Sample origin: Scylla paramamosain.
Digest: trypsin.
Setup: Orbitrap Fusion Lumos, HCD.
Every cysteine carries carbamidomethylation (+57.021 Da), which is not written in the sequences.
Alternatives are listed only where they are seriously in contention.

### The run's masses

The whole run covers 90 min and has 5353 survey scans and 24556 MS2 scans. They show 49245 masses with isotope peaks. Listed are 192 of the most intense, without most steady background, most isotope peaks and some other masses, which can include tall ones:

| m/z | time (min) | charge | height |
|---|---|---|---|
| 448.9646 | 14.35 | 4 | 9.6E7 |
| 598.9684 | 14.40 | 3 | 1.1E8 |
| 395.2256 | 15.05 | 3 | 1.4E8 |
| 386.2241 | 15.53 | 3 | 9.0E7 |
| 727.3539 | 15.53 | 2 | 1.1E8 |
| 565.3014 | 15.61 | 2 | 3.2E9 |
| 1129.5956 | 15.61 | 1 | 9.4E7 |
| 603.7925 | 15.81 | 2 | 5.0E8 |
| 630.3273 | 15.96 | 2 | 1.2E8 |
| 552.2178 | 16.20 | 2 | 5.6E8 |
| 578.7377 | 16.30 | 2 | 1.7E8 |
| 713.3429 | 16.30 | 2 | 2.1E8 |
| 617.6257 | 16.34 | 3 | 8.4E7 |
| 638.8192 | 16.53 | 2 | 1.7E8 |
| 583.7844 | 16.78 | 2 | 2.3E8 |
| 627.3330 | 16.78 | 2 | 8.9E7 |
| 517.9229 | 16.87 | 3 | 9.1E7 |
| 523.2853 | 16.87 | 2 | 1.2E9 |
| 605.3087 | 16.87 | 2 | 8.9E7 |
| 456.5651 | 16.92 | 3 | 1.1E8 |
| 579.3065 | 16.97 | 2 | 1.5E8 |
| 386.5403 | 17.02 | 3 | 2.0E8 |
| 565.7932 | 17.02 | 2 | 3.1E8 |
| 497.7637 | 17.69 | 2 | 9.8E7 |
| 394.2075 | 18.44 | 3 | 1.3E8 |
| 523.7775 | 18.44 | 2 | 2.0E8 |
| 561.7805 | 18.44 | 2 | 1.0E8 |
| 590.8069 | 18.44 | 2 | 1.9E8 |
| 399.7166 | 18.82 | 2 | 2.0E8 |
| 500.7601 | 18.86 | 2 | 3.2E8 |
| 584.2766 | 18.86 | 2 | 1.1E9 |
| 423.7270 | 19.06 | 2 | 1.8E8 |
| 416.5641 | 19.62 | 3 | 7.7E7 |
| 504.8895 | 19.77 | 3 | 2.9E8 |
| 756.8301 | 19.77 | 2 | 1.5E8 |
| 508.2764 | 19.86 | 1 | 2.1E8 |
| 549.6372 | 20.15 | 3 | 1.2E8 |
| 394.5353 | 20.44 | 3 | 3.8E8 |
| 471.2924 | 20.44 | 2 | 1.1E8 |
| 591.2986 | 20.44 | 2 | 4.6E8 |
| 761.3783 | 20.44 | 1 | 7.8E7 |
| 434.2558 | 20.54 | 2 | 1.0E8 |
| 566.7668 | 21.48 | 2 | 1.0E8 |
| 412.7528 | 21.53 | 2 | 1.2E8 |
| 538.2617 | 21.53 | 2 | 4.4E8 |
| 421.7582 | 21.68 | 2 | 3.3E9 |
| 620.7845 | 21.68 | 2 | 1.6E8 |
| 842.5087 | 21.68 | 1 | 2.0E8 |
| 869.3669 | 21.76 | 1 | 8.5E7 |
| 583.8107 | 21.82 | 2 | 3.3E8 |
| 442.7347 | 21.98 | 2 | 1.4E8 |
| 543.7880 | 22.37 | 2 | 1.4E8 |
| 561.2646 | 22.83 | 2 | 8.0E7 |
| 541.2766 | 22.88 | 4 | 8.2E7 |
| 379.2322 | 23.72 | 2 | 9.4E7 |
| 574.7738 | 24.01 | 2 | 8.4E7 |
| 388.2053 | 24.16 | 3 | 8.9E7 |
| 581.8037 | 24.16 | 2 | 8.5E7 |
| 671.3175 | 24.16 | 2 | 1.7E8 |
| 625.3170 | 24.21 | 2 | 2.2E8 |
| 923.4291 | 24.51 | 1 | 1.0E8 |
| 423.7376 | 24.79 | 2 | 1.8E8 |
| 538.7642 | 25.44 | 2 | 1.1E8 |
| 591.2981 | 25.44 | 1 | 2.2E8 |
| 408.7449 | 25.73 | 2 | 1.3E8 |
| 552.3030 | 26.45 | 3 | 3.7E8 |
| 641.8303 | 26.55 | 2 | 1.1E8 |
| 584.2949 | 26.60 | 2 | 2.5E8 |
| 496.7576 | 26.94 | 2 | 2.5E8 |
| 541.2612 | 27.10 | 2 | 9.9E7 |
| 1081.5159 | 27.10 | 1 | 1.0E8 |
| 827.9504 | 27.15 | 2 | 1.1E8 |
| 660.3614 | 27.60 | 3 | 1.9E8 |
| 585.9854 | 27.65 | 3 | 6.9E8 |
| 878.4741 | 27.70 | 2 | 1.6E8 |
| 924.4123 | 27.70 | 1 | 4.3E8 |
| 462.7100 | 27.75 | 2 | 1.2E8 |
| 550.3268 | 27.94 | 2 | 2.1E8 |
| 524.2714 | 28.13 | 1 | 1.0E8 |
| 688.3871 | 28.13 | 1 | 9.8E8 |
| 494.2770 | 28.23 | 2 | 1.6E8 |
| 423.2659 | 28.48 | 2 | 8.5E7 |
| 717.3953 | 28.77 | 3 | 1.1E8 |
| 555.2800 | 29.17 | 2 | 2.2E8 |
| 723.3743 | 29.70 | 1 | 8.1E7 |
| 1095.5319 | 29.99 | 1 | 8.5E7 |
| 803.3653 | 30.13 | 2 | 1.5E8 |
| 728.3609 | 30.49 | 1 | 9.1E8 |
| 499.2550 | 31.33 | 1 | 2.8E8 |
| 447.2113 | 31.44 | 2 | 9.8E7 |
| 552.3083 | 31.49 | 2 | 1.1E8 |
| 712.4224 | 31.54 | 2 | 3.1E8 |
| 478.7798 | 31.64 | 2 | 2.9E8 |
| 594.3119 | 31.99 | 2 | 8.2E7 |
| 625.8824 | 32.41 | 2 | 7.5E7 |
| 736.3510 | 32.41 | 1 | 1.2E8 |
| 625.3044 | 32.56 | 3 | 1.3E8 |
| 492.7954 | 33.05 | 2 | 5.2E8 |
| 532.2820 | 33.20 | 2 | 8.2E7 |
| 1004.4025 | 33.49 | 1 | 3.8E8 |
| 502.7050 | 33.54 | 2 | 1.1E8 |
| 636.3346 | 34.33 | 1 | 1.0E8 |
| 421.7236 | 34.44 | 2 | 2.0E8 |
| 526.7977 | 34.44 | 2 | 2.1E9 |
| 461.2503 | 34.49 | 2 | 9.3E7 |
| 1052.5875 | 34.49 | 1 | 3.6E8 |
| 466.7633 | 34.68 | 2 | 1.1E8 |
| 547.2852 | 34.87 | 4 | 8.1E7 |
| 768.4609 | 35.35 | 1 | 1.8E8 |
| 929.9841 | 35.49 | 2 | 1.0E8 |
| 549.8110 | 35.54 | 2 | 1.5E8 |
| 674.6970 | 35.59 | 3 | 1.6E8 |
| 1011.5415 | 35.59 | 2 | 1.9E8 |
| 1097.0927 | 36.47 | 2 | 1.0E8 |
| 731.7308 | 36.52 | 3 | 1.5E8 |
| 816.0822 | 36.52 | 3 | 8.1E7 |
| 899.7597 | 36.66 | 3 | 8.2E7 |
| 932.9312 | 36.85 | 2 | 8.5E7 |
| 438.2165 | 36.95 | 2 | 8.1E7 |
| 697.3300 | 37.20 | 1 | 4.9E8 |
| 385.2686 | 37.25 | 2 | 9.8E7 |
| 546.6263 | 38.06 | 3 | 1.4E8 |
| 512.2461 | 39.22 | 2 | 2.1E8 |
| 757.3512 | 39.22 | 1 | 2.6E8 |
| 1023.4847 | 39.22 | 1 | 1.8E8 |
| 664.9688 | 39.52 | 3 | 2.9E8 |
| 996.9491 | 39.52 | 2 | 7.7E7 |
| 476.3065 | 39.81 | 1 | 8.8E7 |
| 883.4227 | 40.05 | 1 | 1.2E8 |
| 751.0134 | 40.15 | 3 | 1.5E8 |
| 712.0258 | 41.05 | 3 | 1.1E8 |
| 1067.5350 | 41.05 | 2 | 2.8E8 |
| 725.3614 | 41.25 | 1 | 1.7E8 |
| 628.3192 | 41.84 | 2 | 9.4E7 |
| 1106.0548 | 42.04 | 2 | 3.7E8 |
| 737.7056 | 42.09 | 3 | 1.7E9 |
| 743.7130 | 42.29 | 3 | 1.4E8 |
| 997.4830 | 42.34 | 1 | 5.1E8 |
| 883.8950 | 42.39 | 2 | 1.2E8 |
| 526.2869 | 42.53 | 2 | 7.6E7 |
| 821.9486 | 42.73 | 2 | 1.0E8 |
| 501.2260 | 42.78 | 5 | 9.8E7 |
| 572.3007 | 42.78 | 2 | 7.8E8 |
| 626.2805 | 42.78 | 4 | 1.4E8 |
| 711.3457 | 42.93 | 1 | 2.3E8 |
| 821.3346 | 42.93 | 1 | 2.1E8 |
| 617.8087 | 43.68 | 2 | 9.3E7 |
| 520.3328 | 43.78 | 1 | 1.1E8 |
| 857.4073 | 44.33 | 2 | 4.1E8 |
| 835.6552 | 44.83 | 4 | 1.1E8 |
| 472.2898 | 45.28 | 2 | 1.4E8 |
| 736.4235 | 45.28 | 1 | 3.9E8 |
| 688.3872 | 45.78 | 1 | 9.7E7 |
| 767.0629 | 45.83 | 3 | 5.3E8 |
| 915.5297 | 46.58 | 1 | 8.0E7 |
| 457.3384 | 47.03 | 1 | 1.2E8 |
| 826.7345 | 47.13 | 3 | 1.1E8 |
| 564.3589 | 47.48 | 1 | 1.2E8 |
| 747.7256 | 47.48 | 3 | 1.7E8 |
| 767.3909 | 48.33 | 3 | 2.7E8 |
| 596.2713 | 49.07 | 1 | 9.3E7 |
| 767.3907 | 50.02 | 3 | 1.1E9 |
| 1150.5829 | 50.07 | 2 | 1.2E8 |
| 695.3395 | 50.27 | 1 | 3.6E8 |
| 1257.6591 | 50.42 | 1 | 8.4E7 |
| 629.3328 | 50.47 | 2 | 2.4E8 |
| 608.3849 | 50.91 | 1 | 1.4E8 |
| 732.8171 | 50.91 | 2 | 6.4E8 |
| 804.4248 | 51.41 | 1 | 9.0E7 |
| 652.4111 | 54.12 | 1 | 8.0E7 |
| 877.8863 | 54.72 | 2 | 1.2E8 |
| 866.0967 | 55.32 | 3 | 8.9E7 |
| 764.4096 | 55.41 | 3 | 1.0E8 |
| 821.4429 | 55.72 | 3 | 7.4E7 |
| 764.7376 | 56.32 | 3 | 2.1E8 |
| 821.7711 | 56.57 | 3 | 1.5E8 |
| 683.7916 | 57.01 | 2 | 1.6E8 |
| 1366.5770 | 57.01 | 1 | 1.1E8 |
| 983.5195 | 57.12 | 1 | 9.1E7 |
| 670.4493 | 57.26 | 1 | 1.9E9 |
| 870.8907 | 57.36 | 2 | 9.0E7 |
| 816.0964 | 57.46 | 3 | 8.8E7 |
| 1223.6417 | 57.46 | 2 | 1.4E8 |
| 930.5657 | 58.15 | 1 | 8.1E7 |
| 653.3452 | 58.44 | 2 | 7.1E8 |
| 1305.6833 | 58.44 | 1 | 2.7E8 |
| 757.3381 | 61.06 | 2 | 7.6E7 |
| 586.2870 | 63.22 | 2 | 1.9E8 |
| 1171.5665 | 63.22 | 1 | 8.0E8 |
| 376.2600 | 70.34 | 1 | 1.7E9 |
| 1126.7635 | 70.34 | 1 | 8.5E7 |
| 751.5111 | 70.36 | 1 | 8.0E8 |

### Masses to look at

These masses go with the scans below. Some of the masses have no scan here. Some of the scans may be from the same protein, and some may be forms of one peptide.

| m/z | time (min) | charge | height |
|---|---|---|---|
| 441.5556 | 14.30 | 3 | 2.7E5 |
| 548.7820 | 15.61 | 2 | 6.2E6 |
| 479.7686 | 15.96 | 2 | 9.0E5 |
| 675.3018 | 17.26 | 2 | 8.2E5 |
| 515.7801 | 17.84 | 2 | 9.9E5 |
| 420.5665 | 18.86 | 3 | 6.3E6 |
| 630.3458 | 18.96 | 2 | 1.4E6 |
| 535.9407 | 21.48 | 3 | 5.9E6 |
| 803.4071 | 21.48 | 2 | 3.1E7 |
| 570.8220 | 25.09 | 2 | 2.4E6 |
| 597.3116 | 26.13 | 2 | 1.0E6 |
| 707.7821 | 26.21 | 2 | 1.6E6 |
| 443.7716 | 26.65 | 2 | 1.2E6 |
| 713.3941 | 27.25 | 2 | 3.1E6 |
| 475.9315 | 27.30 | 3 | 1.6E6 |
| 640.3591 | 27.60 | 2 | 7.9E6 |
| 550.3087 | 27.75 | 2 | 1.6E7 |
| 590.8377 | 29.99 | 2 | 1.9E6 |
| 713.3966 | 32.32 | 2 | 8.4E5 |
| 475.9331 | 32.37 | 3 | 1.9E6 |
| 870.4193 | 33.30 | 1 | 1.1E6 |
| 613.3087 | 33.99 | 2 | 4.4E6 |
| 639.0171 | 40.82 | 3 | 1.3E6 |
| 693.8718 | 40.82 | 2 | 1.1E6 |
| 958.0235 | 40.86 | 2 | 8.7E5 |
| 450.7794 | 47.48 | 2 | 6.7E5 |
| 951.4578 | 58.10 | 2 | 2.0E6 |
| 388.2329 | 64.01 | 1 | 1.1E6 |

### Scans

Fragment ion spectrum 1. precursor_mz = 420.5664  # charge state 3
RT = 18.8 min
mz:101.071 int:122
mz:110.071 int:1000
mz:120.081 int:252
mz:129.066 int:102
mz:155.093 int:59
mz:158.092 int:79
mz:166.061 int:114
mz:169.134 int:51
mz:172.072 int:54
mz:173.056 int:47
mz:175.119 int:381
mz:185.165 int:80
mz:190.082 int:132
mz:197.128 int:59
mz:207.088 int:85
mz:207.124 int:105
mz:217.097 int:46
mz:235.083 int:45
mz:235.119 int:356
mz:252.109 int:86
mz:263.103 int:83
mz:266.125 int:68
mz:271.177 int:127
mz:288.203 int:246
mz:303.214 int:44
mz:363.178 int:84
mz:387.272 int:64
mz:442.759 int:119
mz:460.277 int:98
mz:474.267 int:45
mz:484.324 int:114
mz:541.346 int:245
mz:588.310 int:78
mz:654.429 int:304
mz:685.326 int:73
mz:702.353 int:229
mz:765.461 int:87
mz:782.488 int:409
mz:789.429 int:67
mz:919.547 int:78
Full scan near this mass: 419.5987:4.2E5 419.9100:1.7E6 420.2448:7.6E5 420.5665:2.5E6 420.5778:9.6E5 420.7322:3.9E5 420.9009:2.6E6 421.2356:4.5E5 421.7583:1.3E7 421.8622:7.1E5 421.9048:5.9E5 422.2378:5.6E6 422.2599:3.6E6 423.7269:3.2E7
Top hit: AGDPHQLGPVIR (prob. 99%)
Protein: RNA helicase (O3P69_009134, A0AAW0TAG5)
Explained peaks:
- 101.07: a2
- 110.07: imm(H)
- 129.07: b2
- 158.09: y1-NH3
- 169.13: int. PV-CO
- 173.06: int. GD
- 175.12: y1
- 197.13: int. PV
- 207.12: int. PH-CO
- 235.12: int. PH
- 266.13: int. HQ
- 271.18: y5^2
- 288.20: y2
- 363.18: int. PHQ
- 387.27: y3
- 460.28: y8^2
- 484.32: y4
- 541.35: y5
- 654.43: y6
- 765.46: y7-NH3
- 782.49: y7
- 919.55: y8

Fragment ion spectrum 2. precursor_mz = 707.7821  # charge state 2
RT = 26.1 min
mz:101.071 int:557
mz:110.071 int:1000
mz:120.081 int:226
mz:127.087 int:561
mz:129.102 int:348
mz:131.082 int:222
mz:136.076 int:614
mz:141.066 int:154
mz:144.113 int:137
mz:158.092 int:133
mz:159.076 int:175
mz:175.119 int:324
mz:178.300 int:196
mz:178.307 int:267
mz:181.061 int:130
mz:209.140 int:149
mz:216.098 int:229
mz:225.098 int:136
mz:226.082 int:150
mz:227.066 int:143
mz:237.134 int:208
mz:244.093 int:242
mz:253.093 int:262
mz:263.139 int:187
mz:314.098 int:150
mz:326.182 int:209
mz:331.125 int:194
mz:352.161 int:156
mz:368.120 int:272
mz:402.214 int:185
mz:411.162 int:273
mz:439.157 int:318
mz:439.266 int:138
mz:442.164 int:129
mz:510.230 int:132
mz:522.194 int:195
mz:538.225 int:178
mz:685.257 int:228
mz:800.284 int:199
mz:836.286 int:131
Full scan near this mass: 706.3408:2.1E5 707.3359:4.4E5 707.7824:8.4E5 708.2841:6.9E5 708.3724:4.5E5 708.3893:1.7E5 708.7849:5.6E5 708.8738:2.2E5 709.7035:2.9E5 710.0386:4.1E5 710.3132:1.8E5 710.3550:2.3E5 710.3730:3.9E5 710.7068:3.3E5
Top hit: ASQDYM[Oxidation]ADDHVF (prob. 30%)
Protein: RNA helicase (O3P69_009134, A0AAW0TAG5), if the peptide is right
Explained peaks:
- 101.07: imm(Q)
- 110.07: imm(H)
- 120.08: imm(F)
- 131.08: a2
- 136.08: imm(Y)
- 141.07: b2-H2O
- 159.08: b2
- 331.13: int. SQD
- 352.16: y6^2
- 368.12: int. DDH
- 402.21: y3
- 439.16: int. ADDH

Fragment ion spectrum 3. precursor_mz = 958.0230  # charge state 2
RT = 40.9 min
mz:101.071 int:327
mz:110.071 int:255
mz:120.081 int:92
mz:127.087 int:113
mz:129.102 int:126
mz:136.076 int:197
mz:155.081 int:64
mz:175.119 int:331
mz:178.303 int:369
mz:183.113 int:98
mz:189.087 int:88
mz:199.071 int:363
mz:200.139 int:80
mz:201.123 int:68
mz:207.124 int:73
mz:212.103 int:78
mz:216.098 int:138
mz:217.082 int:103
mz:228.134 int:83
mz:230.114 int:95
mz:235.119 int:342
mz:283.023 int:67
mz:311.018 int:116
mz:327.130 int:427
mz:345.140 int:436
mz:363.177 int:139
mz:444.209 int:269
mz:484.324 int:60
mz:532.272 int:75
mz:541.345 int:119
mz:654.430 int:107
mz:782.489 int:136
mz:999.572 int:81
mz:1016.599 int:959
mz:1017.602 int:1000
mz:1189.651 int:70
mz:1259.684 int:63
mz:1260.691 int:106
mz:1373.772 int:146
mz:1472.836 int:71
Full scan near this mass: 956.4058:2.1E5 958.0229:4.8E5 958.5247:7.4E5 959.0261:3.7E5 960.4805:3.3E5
Compared with scan 1, the neutral mass is about 655.35 Da heavier. Recurring here: scan 1's y1, y4, y5, y6 and y7.
Top hit: DTQVVLAGDPHQLGPVIR (prob. 99%)
Protein: RNA helicase (O3P69_009134, A0AAW0TAG5)
Explained peaks:
- 101.07: imm(Q)
- 110.07: imm(H)
- 127.09: int. GP-CO
- 155.08: int. GP
- 175.12: y1
- 189.09: a2
- 199.07: b2-H2O
- 200.14: int. QV-CO
- 207.12: int. PH-CO
- 212.10: int. TQ-H2O
- 217.08: b2
- 228.13: int. QV
- 230.11: int. TQ
- 235.12: int. PH
- 327.13: b3-H2O
- 345.14: b3
- 363.18: int. PHQ
- 444.21: b4
- 484.32: y4
- 541.35: y5
- 654.43: y6
- 782.49: y7
- 999.57: y9-NH3
- 1016.60: y9
- 1017.60: y9 M+1
- 1259.68: y12

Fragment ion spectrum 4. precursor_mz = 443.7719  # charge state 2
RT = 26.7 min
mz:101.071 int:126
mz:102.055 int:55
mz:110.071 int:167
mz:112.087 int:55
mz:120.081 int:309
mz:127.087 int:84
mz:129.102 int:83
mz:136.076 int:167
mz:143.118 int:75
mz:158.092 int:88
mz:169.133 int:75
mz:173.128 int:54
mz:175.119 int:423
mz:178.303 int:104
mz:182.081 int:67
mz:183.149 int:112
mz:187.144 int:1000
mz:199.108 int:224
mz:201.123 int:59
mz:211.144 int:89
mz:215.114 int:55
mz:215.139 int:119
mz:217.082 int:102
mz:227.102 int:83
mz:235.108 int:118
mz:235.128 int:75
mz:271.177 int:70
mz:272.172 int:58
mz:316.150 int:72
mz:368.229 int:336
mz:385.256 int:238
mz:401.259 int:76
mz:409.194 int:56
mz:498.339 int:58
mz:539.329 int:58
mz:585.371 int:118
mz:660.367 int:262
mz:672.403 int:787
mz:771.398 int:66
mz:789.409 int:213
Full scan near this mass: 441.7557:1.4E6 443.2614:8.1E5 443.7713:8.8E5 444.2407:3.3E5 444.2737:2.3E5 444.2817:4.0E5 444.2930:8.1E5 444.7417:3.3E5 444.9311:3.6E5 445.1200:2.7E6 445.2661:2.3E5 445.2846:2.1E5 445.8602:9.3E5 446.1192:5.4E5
Top hit: TLSSLPIR (prob. 99%)
Protein: PPIase cyclophilin-type domain-containing protein (O3P69_008685, A0AAW0SMK6)
Explained peaks:
- 112.09: imm(R-NH3)
- 158.09: y1-NH3
- 173.13: int. LS-CO
- 175.12: y1
- 183.15: int. LP-CO
- 187.14: a2
- 201.12: int. LS
- 211.14: int. LP
- 215.14: b2
- 271.18: y2-NH3
- 368.23: y3-NH3
- 385.26: y3
- 498.34: y4
- 585.37: y5
- 672.40: y6

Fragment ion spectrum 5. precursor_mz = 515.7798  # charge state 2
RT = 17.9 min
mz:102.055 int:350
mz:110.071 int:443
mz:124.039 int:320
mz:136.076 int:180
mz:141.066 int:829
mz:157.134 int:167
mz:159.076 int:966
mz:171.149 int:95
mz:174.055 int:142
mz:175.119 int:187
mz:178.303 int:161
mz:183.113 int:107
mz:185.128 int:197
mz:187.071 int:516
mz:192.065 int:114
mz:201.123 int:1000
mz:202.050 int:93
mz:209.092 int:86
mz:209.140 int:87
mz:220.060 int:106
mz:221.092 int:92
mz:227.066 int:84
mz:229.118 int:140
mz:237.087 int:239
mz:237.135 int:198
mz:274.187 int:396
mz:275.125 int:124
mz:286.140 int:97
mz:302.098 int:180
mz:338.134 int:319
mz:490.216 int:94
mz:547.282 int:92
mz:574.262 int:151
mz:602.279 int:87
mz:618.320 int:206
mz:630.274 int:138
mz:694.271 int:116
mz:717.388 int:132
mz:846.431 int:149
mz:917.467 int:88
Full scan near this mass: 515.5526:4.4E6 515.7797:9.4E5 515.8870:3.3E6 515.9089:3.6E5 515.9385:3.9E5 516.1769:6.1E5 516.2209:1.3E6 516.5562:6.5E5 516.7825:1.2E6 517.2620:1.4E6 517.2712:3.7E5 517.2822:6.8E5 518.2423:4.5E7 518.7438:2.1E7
Top hit: LAEVATGDVR (prob. 99%)
Protein: 14-3-3 protein zeta (H9C3G6)
Explained peaks:
- 102.06: imm(E)
- 157.13: a2
- 175.12: y1
- 185.13: b2
- 274.19: y2
- 547.28: y5
- 618.32: y6
- 717.39: y7
- 846.43: y8
- 917.47: y9

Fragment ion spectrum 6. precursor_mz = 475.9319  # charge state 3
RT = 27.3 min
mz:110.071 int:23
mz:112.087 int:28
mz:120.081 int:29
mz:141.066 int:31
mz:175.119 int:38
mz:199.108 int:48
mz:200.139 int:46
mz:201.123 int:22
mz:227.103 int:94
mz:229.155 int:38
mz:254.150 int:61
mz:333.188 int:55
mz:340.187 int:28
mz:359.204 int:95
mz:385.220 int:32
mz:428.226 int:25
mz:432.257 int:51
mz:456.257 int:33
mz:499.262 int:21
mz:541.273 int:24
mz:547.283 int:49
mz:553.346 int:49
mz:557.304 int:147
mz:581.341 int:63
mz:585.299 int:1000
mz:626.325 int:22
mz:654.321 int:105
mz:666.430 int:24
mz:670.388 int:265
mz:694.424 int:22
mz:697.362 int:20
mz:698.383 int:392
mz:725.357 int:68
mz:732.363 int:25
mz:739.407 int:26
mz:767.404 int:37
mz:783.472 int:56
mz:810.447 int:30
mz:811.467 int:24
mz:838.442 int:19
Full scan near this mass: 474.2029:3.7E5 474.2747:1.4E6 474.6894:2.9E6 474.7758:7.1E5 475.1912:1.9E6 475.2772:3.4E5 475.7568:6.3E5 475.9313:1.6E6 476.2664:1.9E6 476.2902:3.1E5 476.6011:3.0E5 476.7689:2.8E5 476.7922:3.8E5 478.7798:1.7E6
Top hit: DLRPVLGQDVSAR (prob. 90%)
Protein: RNA helicase (O3P69_009134, A0AAW0TAG5)
Explained peaks:
- 112.09: imm(R-NH3)
- 175.12: y1
- 201.12: a2
- 333.19: y3
- 385.22: b3
- 432.26: y4
- 547.28: y5
- 553.35: a5
- 581.34: b5
- 666.43: a6
- 694.42: b6
- 732.36: y7

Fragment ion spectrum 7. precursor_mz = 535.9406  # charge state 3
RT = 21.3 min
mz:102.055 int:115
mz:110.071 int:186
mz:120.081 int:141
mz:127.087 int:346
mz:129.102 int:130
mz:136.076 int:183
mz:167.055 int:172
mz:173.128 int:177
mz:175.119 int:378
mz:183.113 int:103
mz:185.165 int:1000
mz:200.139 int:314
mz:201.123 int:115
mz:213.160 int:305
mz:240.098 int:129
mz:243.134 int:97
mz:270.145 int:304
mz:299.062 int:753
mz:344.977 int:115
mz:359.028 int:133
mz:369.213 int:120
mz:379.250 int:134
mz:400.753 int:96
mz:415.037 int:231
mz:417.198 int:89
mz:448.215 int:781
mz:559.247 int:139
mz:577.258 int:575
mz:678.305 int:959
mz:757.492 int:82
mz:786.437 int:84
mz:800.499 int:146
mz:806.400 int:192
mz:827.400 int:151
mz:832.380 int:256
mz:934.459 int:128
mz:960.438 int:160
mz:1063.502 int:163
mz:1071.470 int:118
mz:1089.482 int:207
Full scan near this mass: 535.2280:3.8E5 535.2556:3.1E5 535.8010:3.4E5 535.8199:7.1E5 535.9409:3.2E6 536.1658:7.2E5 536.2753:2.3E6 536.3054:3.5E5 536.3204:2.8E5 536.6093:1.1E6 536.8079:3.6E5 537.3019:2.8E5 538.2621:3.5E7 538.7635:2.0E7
Top hit: unidentified

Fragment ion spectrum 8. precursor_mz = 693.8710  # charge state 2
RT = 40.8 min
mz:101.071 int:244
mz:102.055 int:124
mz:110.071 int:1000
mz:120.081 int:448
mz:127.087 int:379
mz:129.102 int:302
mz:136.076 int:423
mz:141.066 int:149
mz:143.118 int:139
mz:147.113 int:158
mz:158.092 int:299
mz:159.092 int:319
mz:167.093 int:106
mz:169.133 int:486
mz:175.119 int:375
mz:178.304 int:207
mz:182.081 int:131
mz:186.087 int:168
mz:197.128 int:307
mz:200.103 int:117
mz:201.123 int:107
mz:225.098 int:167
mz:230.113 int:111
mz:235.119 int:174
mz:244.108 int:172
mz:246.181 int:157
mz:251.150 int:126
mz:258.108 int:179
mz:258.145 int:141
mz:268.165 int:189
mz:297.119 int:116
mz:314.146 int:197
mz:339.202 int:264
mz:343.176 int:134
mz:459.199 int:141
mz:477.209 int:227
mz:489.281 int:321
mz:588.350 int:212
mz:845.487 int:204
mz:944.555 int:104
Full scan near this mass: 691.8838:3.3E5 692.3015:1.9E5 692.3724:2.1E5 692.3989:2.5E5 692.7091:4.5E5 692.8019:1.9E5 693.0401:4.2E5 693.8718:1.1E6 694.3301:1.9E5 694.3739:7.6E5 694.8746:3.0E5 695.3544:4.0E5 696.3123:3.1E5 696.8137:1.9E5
Top hit: NAQEVSAVVGWVK (prob. 99%)
Protein: RNA helicase (O3P69_009134, A0AAW0TAG5)
Explained peaks:
- 101.07: imm(Q)
- 102.06: imm(E)
- 129.10: y1-H2O
- 147.11: y1
- 158.09: a2
- 159.09: imm(W)
- 186.09: b2
- 246.18: y2
- 258.15: int. VSA
- 297.12: b3-NH3
- 314.15: b3
- 343.18: int. VGW
- 489.28: y4
- 588.35: y5
- 845.49: y8
- 944.56: y9

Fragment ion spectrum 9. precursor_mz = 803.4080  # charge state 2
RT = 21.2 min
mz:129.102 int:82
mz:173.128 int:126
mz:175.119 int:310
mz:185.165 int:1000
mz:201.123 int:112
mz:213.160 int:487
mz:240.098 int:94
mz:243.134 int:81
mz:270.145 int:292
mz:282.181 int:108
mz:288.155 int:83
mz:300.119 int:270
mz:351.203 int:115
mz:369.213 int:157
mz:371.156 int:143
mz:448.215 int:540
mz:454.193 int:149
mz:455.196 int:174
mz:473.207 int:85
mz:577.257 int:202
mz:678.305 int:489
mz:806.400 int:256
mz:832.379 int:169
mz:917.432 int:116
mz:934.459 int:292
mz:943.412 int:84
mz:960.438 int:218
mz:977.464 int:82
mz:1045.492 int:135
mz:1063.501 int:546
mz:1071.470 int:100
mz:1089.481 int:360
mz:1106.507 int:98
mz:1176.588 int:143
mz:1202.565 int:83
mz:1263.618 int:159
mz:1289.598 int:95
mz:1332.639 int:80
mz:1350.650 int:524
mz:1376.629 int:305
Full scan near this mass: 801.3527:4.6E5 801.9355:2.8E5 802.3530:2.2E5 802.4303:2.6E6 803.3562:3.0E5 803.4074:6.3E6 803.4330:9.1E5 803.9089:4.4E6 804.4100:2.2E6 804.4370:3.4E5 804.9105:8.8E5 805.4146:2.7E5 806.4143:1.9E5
Top hit: none found

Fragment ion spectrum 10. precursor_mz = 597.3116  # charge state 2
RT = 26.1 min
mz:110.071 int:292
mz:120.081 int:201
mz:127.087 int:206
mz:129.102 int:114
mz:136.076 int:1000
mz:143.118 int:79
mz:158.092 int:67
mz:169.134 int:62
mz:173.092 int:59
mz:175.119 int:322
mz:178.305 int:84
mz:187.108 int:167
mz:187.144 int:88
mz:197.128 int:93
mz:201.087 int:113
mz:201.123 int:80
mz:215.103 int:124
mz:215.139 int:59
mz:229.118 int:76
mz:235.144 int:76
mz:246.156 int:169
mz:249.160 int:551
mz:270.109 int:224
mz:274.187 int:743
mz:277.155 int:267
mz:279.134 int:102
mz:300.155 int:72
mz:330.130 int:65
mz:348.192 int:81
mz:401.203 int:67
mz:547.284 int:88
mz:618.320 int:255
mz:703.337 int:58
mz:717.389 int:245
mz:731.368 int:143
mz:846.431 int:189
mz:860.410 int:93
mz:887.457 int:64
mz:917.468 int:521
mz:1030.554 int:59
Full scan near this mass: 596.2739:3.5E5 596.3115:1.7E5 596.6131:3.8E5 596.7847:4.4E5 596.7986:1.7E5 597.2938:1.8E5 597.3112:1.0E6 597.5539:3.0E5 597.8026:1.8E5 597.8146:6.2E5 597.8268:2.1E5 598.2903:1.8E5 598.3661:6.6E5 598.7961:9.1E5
Compared with scan 5, this peptide measures about 163.06 Da heavier. The peaks in common include scan 5's y1, y2, y5, y6, y7, y8 and y9. Moved by the same mass: that scan's b2 to 348.19 (b3 here).
Top hit: YLAEVATGDVR (prob. 99%)
Protein: 14-3-3 protein zeta (H9C3G6)
Explained peaks:
- 136.08: imm(Y)
- 158.09: y1-NH3
- 173.09: int. AT
- 175.12: y1
- 187.11: int. DV-CO
- 201.09: int. AE
- 201.12: int. EV-CO
- 215.10: int. DV
- 229.12: int. EV
- 249.16: a2
- 274.19: y2
- 277.16: b2
- 300.16: int. AEV
- 348.19: b3
- 401.20: int. EVAT
- 547.28: y5
- 618.32: y6
- 717.39: y7
- 846.43: y8
- 917.47: y9
- 1030.55: y10

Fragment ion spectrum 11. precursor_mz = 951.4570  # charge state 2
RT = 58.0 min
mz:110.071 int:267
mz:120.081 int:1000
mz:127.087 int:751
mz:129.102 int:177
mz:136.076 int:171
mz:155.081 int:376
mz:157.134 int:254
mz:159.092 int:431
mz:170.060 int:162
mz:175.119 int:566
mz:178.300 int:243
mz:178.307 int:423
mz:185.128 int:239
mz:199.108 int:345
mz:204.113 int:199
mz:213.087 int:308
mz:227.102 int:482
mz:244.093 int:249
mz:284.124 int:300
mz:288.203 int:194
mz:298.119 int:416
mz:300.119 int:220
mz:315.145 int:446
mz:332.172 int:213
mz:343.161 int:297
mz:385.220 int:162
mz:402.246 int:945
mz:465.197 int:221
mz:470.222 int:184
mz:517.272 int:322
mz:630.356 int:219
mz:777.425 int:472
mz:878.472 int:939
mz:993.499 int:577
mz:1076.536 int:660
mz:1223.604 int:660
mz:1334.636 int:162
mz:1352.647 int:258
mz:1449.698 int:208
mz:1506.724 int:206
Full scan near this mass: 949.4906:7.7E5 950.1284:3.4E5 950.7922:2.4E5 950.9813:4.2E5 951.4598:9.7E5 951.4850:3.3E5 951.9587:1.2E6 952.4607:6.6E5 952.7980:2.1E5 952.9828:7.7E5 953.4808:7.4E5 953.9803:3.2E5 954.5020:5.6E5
Top hit: LAFGPEFM[Oxidation]DTFIDNIR (prob. 99%)
Protein: RNA helicase (O3P69_009134, A0AAW0TAG5)
Explained peaks:
- 120.08: imm(F)
- 157.13: a2
- 175.12: y1
- 185.13: b2
- 284.12: int. GPE
- 288.20: y2
- 343.16: int. IDN
- 385.22: y3-NH3
- 402.25: y3
- 517.27: y4
- 630.36: y5
- 777.43: y6
- 878.47: y7
- 993.50: y8
- 1076.54: y9-CH4SO
- 1223.60: y10-CH4SO
- 1352.65: y11-CH4SO
- 1449.70: y12-CH4SO
- 1506.72: y13-CH4SO

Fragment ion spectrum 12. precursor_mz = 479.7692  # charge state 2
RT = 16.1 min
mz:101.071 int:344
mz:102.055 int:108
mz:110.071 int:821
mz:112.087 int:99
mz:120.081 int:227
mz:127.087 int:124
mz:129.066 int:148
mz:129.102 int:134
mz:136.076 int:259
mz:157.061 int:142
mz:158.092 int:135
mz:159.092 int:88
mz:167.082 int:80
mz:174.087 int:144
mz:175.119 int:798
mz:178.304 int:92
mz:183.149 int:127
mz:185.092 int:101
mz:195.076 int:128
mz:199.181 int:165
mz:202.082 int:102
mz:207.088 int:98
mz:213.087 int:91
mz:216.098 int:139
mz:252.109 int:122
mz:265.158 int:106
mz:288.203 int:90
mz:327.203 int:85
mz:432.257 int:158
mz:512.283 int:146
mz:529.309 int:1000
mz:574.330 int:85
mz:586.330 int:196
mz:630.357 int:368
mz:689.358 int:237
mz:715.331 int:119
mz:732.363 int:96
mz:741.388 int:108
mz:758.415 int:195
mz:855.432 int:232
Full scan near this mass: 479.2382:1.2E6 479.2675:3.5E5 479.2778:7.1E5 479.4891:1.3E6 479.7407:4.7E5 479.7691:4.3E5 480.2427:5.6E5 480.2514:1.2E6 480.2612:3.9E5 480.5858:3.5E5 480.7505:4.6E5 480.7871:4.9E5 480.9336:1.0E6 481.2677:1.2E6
Top hit: [Carbamyl]-LLDSKSPR (prob. 25%)
Protein: RNA helicase (O3P69_009134, A0AAW0TAG5), if the peptide is right
Explained peaks:
- 112.09: imm(R-NH3)
- 129.10: a1
- 158.09: y1-NH3
- 175.12: y1
- 574.33: y5
- 689.36: y6

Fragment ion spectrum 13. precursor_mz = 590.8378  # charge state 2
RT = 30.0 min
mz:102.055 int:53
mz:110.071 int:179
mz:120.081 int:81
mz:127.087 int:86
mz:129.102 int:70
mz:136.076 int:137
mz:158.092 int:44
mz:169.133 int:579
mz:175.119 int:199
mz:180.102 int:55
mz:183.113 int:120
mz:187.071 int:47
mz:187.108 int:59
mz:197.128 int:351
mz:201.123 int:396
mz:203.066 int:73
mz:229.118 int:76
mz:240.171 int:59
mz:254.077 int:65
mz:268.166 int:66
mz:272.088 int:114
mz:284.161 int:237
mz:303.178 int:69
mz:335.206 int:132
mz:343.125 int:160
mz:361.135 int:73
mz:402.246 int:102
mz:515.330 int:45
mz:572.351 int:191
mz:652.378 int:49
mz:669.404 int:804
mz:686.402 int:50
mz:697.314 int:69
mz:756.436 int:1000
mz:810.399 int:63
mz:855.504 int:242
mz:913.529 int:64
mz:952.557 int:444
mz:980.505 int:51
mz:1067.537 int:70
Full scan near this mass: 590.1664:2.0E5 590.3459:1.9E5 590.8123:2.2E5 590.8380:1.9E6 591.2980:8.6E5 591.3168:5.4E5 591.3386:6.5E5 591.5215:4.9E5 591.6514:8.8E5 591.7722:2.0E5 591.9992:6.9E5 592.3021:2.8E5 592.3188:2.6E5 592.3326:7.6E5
Top hit: EVPVSPGLVAGR (prob. 99%)
Protein: PPIase cyclophilin-type domain-containing protein (O3P69_008685, A0AAW0SMK6)
Explained peaks:
- 102.06: a1
- 158.09: y1-NH3
- 169.13: int. VP-CO
- 175.12: y1
- 187.11: int. VS
- 197.13: int. VP
- 201.12: a2
- 229.12: b2
- 268.17: int. PGL
- 284.16: int. PVS
- 303.18: y3
- 335.21: y7^2
- 402.25: y4
- 515.33: y5
- 572.35: y6
- 652.38: y7-NH3
- 669.40: y7
- 756.44: y8
- 855.50: y9
- 952.56: y10

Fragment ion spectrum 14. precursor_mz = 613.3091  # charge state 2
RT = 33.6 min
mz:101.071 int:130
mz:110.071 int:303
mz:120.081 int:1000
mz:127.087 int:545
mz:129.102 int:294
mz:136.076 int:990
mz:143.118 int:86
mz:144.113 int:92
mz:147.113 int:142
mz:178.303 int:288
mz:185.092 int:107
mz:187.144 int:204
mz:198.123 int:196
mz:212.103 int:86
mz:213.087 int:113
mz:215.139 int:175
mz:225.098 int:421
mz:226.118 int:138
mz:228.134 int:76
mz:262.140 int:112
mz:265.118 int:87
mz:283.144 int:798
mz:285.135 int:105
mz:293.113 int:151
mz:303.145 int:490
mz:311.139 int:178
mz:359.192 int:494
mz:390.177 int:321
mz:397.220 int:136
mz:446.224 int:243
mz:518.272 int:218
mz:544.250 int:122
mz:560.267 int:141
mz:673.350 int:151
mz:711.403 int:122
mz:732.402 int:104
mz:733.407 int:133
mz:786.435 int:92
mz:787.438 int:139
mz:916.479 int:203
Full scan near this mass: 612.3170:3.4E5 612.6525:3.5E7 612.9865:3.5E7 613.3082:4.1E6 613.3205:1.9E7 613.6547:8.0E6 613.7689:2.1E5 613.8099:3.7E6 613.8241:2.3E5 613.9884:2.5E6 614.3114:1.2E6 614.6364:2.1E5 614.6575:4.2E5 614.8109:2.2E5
Top hit: FYEILNSPDK (prob. 99%)
Protein: 14-3-3 protein zeta (H9C3G6)
Explained peaks:
- 120.08: imm(F)
- 129.10: y1-H2O
- 136.08: imm(Y)
- 147.11: y1
- 185.09: int. SP
- 213.09: int. PD
- 228.13: int. LN
- 262.14: y2
- 265.12: int. YE-CO
- 283.14: a2
- 293.11: int. YE
- 311.14: b2
- 359.19: y3
- 446.22: y4
- 560.27: y5
- 673.35: y6
- 786.44: y7

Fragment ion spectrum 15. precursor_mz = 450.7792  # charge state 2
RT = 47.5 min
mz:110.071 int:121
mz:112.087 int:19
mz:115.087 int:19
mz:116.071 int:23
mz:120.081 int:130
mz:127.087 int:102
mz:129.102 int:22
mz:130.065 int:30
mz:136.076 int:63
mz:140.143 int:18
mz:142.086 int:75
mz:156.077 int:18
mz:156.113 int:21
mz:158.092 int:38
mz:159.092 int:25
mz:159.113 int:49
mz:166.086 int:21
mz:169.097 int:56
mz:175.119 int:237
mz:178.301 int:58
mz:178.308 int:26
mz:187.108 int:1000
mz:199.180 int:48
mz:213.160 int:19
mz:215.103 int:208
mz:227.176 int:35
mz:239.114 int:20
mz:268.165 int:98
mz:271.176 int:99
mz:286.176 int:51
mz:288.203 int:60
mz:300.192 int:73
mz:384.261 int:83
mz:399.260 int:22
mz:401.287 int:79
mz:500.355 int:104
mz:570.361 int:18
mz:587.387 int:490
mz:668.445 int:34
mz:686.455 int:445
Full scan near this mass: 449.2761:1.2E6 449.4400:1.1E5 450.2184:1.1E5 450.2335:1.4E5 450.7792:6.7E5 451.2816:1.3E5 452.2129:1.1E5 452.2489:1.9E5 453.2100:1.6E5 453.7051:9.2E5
Top hit: DVVSVLLR (prob. 99%)
Protein: Protein kinase domain-containing protein (O3P69_009929, A0AAW0SNB3)
Explained peaks:
- 112.09: imm(R-NH3)
- 158.09: y1-NH3
- 175.12: y1
- 187.11: a2
- 199.18: int. LL-CO
- 213.16: int. VL
- 215.10: b2
- 227.18: int. LL
- 271.18: y2-NH3
- 286.18: a3
- 288.20: y2
- 300.19: int. SVL
- 384.26: y3-NH3
- 399.26: int. VSVL
- 401.29: y3
- 500.36: y4
- 570.36: y5-NH3
- 587.39: y5
- 668.45: y6-H2O
- 686.46: y6

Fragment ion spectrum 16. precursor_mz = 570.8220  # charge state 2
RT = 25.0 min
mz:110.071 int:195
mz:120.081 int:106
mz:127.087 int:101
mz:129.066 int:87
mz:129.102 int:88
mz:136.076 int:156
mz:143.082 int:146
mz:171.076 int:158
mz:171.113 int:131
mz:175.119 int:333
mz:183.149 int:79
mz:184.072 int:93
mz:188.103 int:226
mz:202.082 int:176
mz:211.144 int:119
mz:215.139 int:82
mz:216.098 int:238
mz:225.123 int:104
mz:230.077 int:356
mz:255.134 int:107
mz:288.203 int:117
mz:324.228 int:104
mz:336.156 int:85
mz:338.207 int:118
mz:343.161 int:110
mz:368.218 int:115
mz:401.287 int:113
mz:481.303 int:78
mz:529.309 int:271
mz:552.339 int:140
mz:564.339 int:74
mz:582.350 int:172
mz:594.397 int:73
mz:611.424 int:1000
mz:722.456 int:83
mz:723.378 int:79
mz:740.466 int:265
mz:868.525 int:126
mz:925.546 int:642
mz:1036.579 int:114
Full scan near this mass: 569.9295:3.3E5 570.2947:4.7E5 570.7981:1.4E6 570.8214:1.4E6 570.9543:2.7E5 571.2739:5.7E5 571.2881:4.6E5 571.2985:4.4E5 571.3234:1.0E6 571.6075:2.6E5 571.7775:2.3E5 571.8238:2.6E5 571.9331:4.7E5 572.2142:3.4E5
Top hit: NTGQEPIILR (prob. 99%)
Protein: RNA helicase (O3P69_009134, A0AAW0TAG5)
Explained peaks:
- 175.12: y1
- 183.15: int. PI-CO
- 188.10: a2
- 211.14: int. PI
- 216.10: b2
- 288.20: y2
- 324.23: int. PII
- 401.29: y3
- 594.40: y5-NH3
- 611.42: y5
- 722.46: y6-H2O
- 740.47: y6
- 868.53: y7
- 925.55: y8

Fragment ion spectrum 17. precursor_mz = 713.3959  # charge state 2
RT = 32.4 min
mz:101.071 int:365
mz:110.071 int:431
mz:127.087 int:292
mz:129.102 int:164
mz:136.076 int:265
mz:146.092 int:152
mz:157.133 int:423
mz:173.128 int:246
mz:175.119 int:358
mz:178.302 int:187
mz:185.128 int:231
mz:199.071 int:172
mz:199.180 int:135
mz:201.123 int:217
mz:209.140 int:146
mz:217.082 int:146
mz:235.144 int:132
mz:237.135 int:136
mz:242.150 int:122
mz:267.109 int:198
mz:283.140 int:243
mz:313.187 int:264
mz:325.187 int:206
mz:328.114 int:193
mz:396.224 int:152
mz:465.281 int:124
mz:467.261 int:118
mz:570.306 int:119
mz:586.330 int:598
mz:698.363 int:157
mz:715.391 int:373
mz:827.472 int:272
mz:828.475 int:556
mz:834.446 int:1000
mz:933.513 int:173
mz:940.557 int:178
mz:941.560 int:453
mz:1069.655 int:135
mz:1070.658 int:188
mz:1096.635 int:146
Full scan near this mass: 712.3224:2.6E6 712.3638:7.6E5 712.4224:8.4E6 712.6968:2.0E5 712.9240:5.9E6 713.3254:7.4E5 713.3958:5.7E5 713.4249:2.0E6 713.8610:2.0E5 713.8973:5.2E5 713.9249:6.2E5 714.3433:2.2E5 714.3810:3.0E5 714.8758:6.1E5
Top hit: LLEHVPSSQIFR (prob. 90%)
Protein: RNA helicase (O3P69_009134, A0AAW0TAG5)
Explained peaks:
- 101.07: imm(Q)
- 110.07: imm(H)
- 175.12: y1
- 199.18: a2
- 467.26: y8^2
- 834.45: y7
- 933.51: y8

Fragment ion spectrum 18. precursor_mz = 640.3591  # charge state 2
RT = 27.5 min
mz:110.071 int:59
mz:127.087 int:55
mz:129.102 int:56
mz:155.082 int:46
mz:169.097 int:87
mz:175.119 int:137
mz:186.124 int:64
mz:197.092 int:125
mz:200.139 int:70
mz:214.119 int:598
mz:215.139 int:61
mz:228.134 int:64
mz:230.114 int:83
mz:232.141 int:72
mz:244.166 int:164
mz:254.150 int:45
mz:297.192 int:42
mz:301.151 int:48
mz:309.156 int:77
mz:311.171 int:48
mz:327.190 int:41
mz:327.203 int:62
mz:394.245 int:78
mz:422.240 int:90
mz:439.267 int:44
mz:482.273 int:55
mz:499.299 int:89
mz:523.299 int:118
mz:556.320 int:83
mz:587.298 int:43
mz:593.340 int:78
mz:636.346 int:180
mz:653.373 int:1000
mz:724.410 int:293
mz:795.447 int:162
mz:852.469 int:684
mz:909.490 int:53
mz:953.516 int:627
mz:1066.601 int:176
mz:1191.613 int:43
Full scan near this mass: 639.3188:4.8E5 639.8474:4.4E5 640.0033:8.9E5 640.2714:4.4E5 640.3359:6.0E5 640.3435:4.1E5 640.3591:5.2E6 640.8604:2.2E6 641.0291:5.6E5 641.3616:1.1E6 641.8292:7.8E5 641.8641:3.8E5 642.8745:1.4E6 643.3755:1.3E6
Top hit: VNLTGAAPGPGIGR (prob. 99%)
Protein: Sm protein B (O3P69_005576, A0AAW0U874)
Explained peaks:
- 127.09: int. PG-CO
- 155.08: int. PG
- 169.10: int. AP
- 175.12: y1
- 186.12: a2
- 197.09: b2-NH3
- 200.14: int. NL-CO
- 214.12: b2
- 215.14: int. LT
- 228.13: int. NL
- 230.11: int. TGA
- 232.14: y2
- 301.15: int. TGAA
- 309.16: int. PGPG
- 327.19: y7^2
- 327.20: b3
- 422.24: int. PGPGI
- 482.27: y5-NH3
- 499.30: y5
- 556.32: y6
- 636.35: y7-NH3
- 653.37: y7
- 795.45: y9
- 852.47: y10
- 953.52: y11
- 1066.60: y12

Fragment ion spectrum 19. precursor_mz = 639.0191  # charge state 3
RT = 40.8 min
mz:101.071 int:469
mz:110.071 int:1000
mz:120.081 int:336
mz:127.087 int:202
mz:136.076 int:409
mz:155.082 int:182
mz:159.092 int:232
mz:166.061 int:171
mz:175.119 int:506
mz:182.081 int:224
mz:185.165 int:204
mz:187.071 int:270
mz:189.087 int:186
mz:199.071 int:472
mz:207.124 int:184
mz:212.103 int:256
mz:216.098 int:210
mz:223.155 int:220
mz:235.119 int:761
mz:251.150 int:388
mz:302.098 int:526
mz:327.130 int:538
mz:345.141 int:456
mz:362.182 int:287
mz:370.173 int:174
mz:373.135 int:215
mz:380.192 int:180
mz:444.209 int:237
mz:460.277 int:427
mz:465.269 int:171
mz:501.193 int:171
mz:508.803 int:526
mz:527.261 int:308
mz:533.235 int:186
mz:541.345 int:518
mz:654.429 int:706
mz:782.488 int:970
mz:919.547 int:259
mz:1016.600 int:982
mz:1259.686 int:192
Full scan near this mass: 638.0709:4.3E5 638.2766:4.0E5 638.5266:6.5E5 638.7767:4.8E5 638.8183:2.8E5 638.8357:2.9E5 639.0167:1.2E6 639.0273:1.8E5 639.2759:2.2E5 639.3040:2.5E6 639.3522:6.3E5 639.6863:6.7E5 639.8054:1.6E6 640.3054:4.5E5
The same neutral mass as scan 3, in a different charge state and at about the same time. The peaks in common include scan 3's b3, b4, y1, y5, y6, y7, y9 and y12.
Top hit: DTQVVLAGDPHQLGPVIR (prob. 99%)
Protein: RNA helicase (O3P69_009134, A0AAW0TAG5)
Explained peaks:
- 101.07: imm(Q)
- 110.07: imm(H)
- 127.09: int. GP-CO
- 155.08: int. GP
- 175.12: y1
- 189.09: a2
- 199.07: b2-H2O
- 207.12: int. PH-CO
- 235.12: int. PH
- 327.13: b3-H2O
- 345.14: b3
- 444.21: b4
- 460.28: y8^2
- 508.80: y9^2
- 541.35: y5
- 654.43: y6
- 782.49: y7
- 919.55: y8
- 1016.60: y9
- 1259.69: y12

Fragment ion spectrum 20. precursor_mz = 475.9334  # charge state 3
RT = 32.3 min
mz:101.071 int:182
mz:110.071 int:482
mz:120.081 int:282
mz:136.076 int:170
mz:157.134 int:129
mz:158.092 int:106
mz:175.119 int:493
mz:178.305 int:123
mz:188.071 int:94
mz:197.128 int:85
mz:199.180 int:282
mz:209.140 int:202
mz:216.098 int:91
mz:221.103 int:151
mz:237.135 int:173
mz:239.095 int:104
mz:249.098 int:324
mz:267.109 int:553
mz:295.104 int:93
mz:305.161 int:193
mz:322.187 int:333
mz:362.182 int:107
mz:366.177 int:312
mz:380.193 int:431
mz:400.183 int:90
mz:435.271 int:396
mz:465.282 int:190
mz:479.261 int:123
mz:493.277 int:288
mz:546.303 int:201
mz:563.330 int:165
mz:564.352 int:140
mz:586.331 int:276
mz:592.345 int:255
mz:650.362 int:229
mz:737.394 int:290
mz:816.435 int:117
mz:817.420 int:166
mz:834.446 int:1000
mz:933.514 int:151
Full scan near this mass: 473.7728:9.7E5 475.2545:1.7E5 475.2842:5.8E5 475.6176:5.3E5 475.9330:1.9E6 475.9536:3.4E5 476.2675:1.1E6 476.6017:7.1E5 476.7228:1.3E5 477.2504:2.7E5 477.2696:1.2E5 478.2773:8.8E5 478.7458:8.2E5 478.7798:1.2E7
Same neutral mass as scan 17, in a different charge state and at about the same time. The peaks in common include that scan's y1, y7 and y8.
Top hit: LLEHVPSSQIFR (prob. 99%)
Protein: RNA helicase (O3P69_009134, A0AAW0TAG5)
Explained peaks:
- 101.07: imm(Q)
- 110.07: imm(H)
- 120.08: imm(F)
- 158.09: y1-NH3
- 175.12: y1
- 197.13: int. VP
- 199.18: a2
- 209.14: int. HV-CO
- 216.10: int. SQ
- 237.14: int. HV
- 249.10: int. EH-H2O
- 267.11: int. EH
- 305.16: y2-NH3
- 322.19: y2
- 362.18: int. LEH-H2O
- 366.18: int. EHV
- 380.19: int. LEH
- 400.18: int. PSSQ
- 435.27: y3
- 465.28: a4
- 479.26: int. LEHV
- 493.28: b4
- 546.30: y4-NH3
- 563.33: y4
- 564.35: a5
- 592.35: b5
- 650.36: y5
- 737.39: y6
- 816.44: y7-H2O
- 817.42: y7-NH3
- 834.45: y7
- 933.51: y8

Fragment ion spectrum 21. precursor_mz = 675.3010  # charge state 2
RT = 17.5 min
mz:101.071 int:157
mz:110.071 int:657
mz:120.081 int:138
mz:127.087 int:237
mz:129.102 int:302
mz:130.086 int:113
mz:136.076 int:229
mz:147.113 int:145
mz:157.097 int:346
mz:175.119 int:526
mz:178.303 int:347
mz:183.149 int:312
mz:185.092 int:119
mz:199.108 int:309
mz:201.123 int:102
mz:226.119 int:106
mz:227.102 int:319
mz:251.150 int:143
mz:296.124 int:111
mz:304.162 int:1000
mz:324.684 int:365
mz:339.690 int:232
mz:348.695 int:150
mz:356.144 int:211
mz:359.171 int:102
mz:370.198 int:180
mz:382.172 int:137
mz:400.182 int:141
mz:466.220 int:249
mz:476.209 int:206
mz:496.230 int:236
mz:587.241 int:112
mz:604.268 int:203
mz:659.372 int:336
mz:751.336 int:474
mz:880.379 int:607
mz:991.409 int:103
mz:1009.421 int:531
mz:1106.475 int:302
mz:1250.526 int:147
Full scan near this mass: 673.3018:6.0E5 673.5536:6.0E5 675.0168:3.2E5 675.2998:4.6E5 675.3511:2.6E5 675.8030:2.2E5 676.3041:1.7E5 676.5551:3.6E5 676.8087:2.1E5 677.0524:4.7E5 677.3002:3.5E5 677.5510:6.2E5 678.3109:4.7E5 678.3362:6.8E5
Top hit: VGSPEEFQGDER (prob. 99%)
Protein: RNA helicase (O3P69_009134, A0AAW0TAG5)
Explained peaks:
- 101.07: imm(Q)
- 120.08: imm(F)
- 129.10: a2
- 157.10: b2
- 175.12: y1
- 185.09: int. SP
- 199.11: int. PE-CO
- 226.12: b3-H2O
- 227.10: int. PE
- 304.16: y2
- 356.14: int. PEE
- 476.21: y4
- 587.24: y5-NH3
- 604.27: y5
- 751.34: y6
- 880.38: y7
- 991.41: y8-H2O
- 1009.42: y8
- 1106.48: y9
- 1250.53: y11

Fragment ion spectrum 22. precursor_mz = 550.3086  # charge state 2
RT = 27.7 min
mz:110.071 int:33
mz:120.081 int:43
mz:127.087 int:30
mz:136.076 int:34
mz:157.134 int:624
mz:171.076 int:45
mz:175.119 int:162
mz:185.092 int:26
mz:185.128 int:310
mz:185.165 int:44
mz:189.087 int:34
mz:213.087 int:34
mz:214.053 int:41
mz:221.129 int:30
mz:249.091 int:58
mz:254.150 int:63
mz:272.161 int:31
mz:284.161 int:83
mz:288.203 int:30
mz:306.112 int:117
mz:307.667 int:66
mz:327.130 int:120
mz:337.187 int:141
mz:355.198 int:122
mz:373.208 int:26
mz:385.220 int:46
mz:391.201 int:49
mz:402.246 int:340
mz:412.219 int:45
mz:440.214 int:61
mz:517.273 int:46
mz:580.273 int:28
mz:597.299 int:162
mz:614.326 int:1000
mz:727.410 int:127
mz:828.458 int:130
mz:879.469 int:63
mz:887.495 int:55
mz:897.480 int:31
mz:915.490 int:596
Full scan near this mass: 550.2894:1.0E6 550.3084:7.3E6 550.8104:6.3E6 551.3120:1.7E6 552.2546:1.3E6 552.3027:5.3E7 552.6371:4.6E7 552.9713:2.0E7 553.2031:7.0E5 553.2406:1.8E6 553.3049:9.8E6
Top hit: AISTIPDNLR (prob. 99%)
Protein: RNA helicase (O3P69_009134, A0AAW0TAG5)
Explained peaks:
- 157.13: a2
- 171.08: int. ST-H2O
- 175.12: y1
- 185.09: int. PD-CO
- 185.13: b2
- 189.09: int. ST
- 213.09: int. PD
- 254.15: b3-H2O
- 272.16: b3
- 288.20: y2
- 307.67: y5^2
- 327.13: int. PDN
- 355.20: b4-H2O
- 373.21: b4
- 385.22: y3-NH3
- 402.25: y3
- 440.21: int. IPDN
- 517.27: y4
- 597.30: y5-NH3
- 614.33: y5
- 727.41: y6
- 828.46: y7
- 897.48: y8-H2O
- 915.49: y8

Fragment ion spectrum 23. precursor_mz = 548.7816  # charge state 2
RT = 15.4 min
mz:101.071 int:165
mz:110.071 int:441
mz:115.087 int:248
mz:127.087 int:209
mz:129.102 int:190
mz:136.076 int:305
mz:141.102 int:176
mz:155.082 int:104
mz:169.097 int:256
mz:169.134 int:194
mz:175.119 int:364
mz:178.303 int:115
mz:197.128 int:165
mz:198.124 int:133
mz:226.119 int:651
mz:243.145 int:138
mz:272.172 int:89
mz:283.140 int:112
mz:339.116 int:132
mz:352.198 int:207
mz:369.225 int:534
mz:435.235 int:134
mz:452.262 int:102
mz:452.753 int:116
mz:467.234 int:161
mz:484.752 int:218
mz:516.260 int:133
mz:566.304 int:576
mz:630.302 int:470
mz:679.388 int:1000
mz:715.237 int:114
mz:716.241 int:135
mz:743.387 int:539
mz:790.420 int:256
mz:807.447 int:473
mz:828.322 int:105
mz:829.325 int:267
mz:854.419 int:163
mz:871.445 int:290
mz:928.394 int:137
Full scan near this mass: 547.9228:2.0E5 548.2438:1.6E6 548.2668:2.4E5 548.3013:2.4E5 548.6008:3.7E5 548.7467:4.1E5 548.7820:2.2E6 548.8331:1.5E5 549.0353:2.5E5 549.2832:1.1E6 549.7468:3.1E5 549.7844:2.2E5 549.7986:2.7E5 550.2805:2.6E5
Top hit: AGPQLNM[Oxidation]PPR (prob. 99%)
Protein: Sm protein B (O3P69_005576, A0AAW0U874)
Explained peaks:
- 101.07: a2
- 175.12: y1
- 198.12: a3
- 226.12: b3
- 272.17: y2
- 283.14: int. GPQ
- 352.20: y3-NH3
- 369.23: y3
- 452.26: y4-CH4SO
- 452.75: y8-CH4SO^2
- 484.75: y8^2
- 516.26: y4
- 566.30: y5-CH4SO
- 630.30: y5
- 679.39: y6-CH4SO
- 743.39: y6
- 807.45: y7-CH4SO
- 854.42: y7-NH3
- 871.45: y7

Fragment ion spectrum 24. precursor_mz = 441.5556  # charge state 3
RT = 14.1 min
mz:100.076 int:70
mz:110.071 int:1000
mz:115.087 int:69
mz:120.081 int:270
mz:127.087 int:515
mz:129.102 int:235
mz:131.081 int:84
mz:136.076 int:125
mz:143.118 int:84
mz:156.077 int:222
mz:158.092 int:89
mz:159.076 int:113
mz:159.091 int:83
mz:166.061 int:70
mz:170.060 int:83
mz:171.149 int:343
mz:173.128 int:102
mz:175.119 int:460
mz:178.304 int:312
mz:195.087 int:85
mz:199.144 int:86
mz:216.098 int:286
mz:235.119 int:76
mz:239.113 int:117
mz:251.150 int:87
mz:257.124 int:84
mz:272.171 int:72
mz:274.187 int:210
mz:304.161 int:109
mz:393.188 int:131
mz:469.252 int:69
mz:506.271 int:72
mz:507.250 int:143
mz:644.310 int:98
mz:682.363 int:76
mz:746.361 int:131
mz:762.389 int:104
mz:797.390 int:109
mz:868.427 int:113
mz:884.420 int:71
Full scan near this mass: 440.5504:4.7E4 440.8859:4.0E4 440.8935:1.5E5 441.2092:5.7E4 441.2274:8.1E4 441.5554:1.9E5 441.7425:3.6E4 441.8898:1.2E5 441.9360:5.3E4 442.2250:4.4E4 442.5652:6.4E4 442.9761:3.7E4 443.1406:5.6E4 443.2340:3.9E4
Top hit: VVSAGM[Oxidation]PTGHITH (prob. 55%)
Protein: RNA helicase (O3P69_009134, A0AAW0TAG5), if the peptide is right
Explained peaks:
- 110.07: imm(H)
- 156.08: y1
- 171.15: a2
- 199.14: b2
- 216.10: int. SAG
- 239.11: y2-H2O
- 257.12: y2
- 393.19: int. PTGH
- 506.27: int. PTGHI
- 762.39: y7

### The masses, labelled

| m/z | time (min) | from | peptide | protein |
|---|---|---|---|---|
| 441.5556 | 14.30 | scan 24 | VVSAGM[Oxidation]PTGHITH (uncertain) | RNA helicase (A0AAW0TAG5), if the peptide is right |
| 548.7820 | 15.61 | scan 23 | AGPQLNM[Oxidation]PPR | Sm protein B (A0AAW0U874) |
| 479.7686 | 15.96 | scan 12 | [Carbamyl]-LLDSKSPR (only a guess) | RNA helicase (A0AAW0TAG5), if the peptide is right |
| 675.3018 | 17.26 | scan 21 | VGSPEEFQGDER | RNA helicase (A0AAW0TAG5) |
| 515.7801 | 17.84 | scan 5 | LAEVATGDVR | 14-3-3 protein zeta (H9C3G6) |
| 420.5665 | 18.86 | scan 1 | AGDPHQLGPVIR | RNA helicase (A0AAW0TAG5) |
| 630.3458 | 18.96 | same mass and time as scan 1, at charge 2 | AGDPHQLGPVIR | RNA helicase (A0AAW0TAG5) |
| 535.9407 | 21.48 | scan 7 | unknown | - |
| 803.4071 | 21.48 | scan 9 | unknown | - |
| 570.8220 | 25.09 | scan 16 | NTGQEPIILR | RNA helicase (A0AAW0TAG5) |
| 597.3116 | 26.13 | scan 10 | YLAEVATGDVR | 14-3-3 protein zeta (H9C3G6) |
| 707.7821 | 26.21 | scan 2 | ASQDYM[Oxidation]ADDHVF (only a guess) | RNA helicase (A0AAW0TAG5), if the peptide is right |
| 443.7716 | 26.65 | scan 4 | TLSSLPIR | PPIase cyclophilin-type domain-containing protein (A0AAW0SMK6) |
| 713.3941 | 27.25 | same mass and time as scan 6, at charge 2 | DLRPVLGQDVSAR | RNA helicase (A0AAW0TAG5) |
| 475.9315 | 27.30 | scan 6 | DLRPVLGQDVSAR | RNA helicase (A0AAW0TAG5) |
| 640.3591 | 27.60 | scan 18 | VNLTGAAPGPGIGR | Sm protein B (A0AAW0U874) |
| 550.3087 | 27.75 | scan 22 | AISTIPDNLR | RNA helicase (A0AAW0TAG5) |
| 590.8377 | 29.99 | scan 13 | EVPVSPGLVAGR | PPIase cyclophilin-type domain-containing protein (A0AAW0SMK6) |
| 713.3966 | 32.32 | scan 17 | LLEHVPSSQIFR | RNA helicase (A0AAW0TAG5) |
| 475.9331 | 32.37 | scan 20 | LLEHVPSSQIFR | RNA helicase (A0AAW0TAG5) |
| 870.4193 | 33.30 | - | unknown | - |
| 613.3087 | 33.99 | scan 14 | FYEILNSPDK | 14-3-3 protein zeta (H9C3G6) |
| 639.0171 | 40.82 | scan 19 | DTQVVLAGDPHQLGPVIR | RNA helicase (A0AAW0TAG5) |
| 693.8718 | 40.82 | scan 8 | NAQEVSAVVGWVK | RNA helicase (A0AAW0TAG5) |
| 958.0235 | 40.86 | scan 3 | DTQVVLAGDPHQLGPVIR | RNA helicase (A0AAW0TAG5) |
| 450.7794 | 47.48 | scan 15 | DVVSVLLR | Protein kinase domain-containing protein (A0AAW0SNB3) |
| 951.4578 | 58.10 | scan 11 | LAFGPEFM[Oxidation]DTFIDNIR | RNA helicase (A0AAW0TAG5) |
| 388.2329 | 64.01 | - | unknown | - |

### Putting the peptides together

- Scans 1, 3, 6, 8, 11, 16, 17, 19, 20, 21 and 22: 9 peptides of RNA helicase (O3P69_009134, A0AAW0TAG5). These scans cover residues 98-107, 360-375, 498-509, 516-525, 596-613, 715-727, 770-781 and 874-886 of its 898 residues. Scans 2, 12 and 24 may belong here too.
- Scans 4 and 13: 2 peptides of PPIase cyclophilin-type domain-containing protein (O3P69_008685, A0AAW0SMK6). These scans cover residues 36-43 and 193-204 of its 263 residues.
- Scans 5, 10 and 14: 3 peptides of 14-3-3 protein zeta (H9C3G6). These scans cover residues 129-139 and 179-188 of its 248 residues.
- Scans 18 and 23: 2 peptides of Sm protein B (O3P69_005576, A0AAW0U874). These scans cover residues 195-208 and 243-252 of its 295 residues.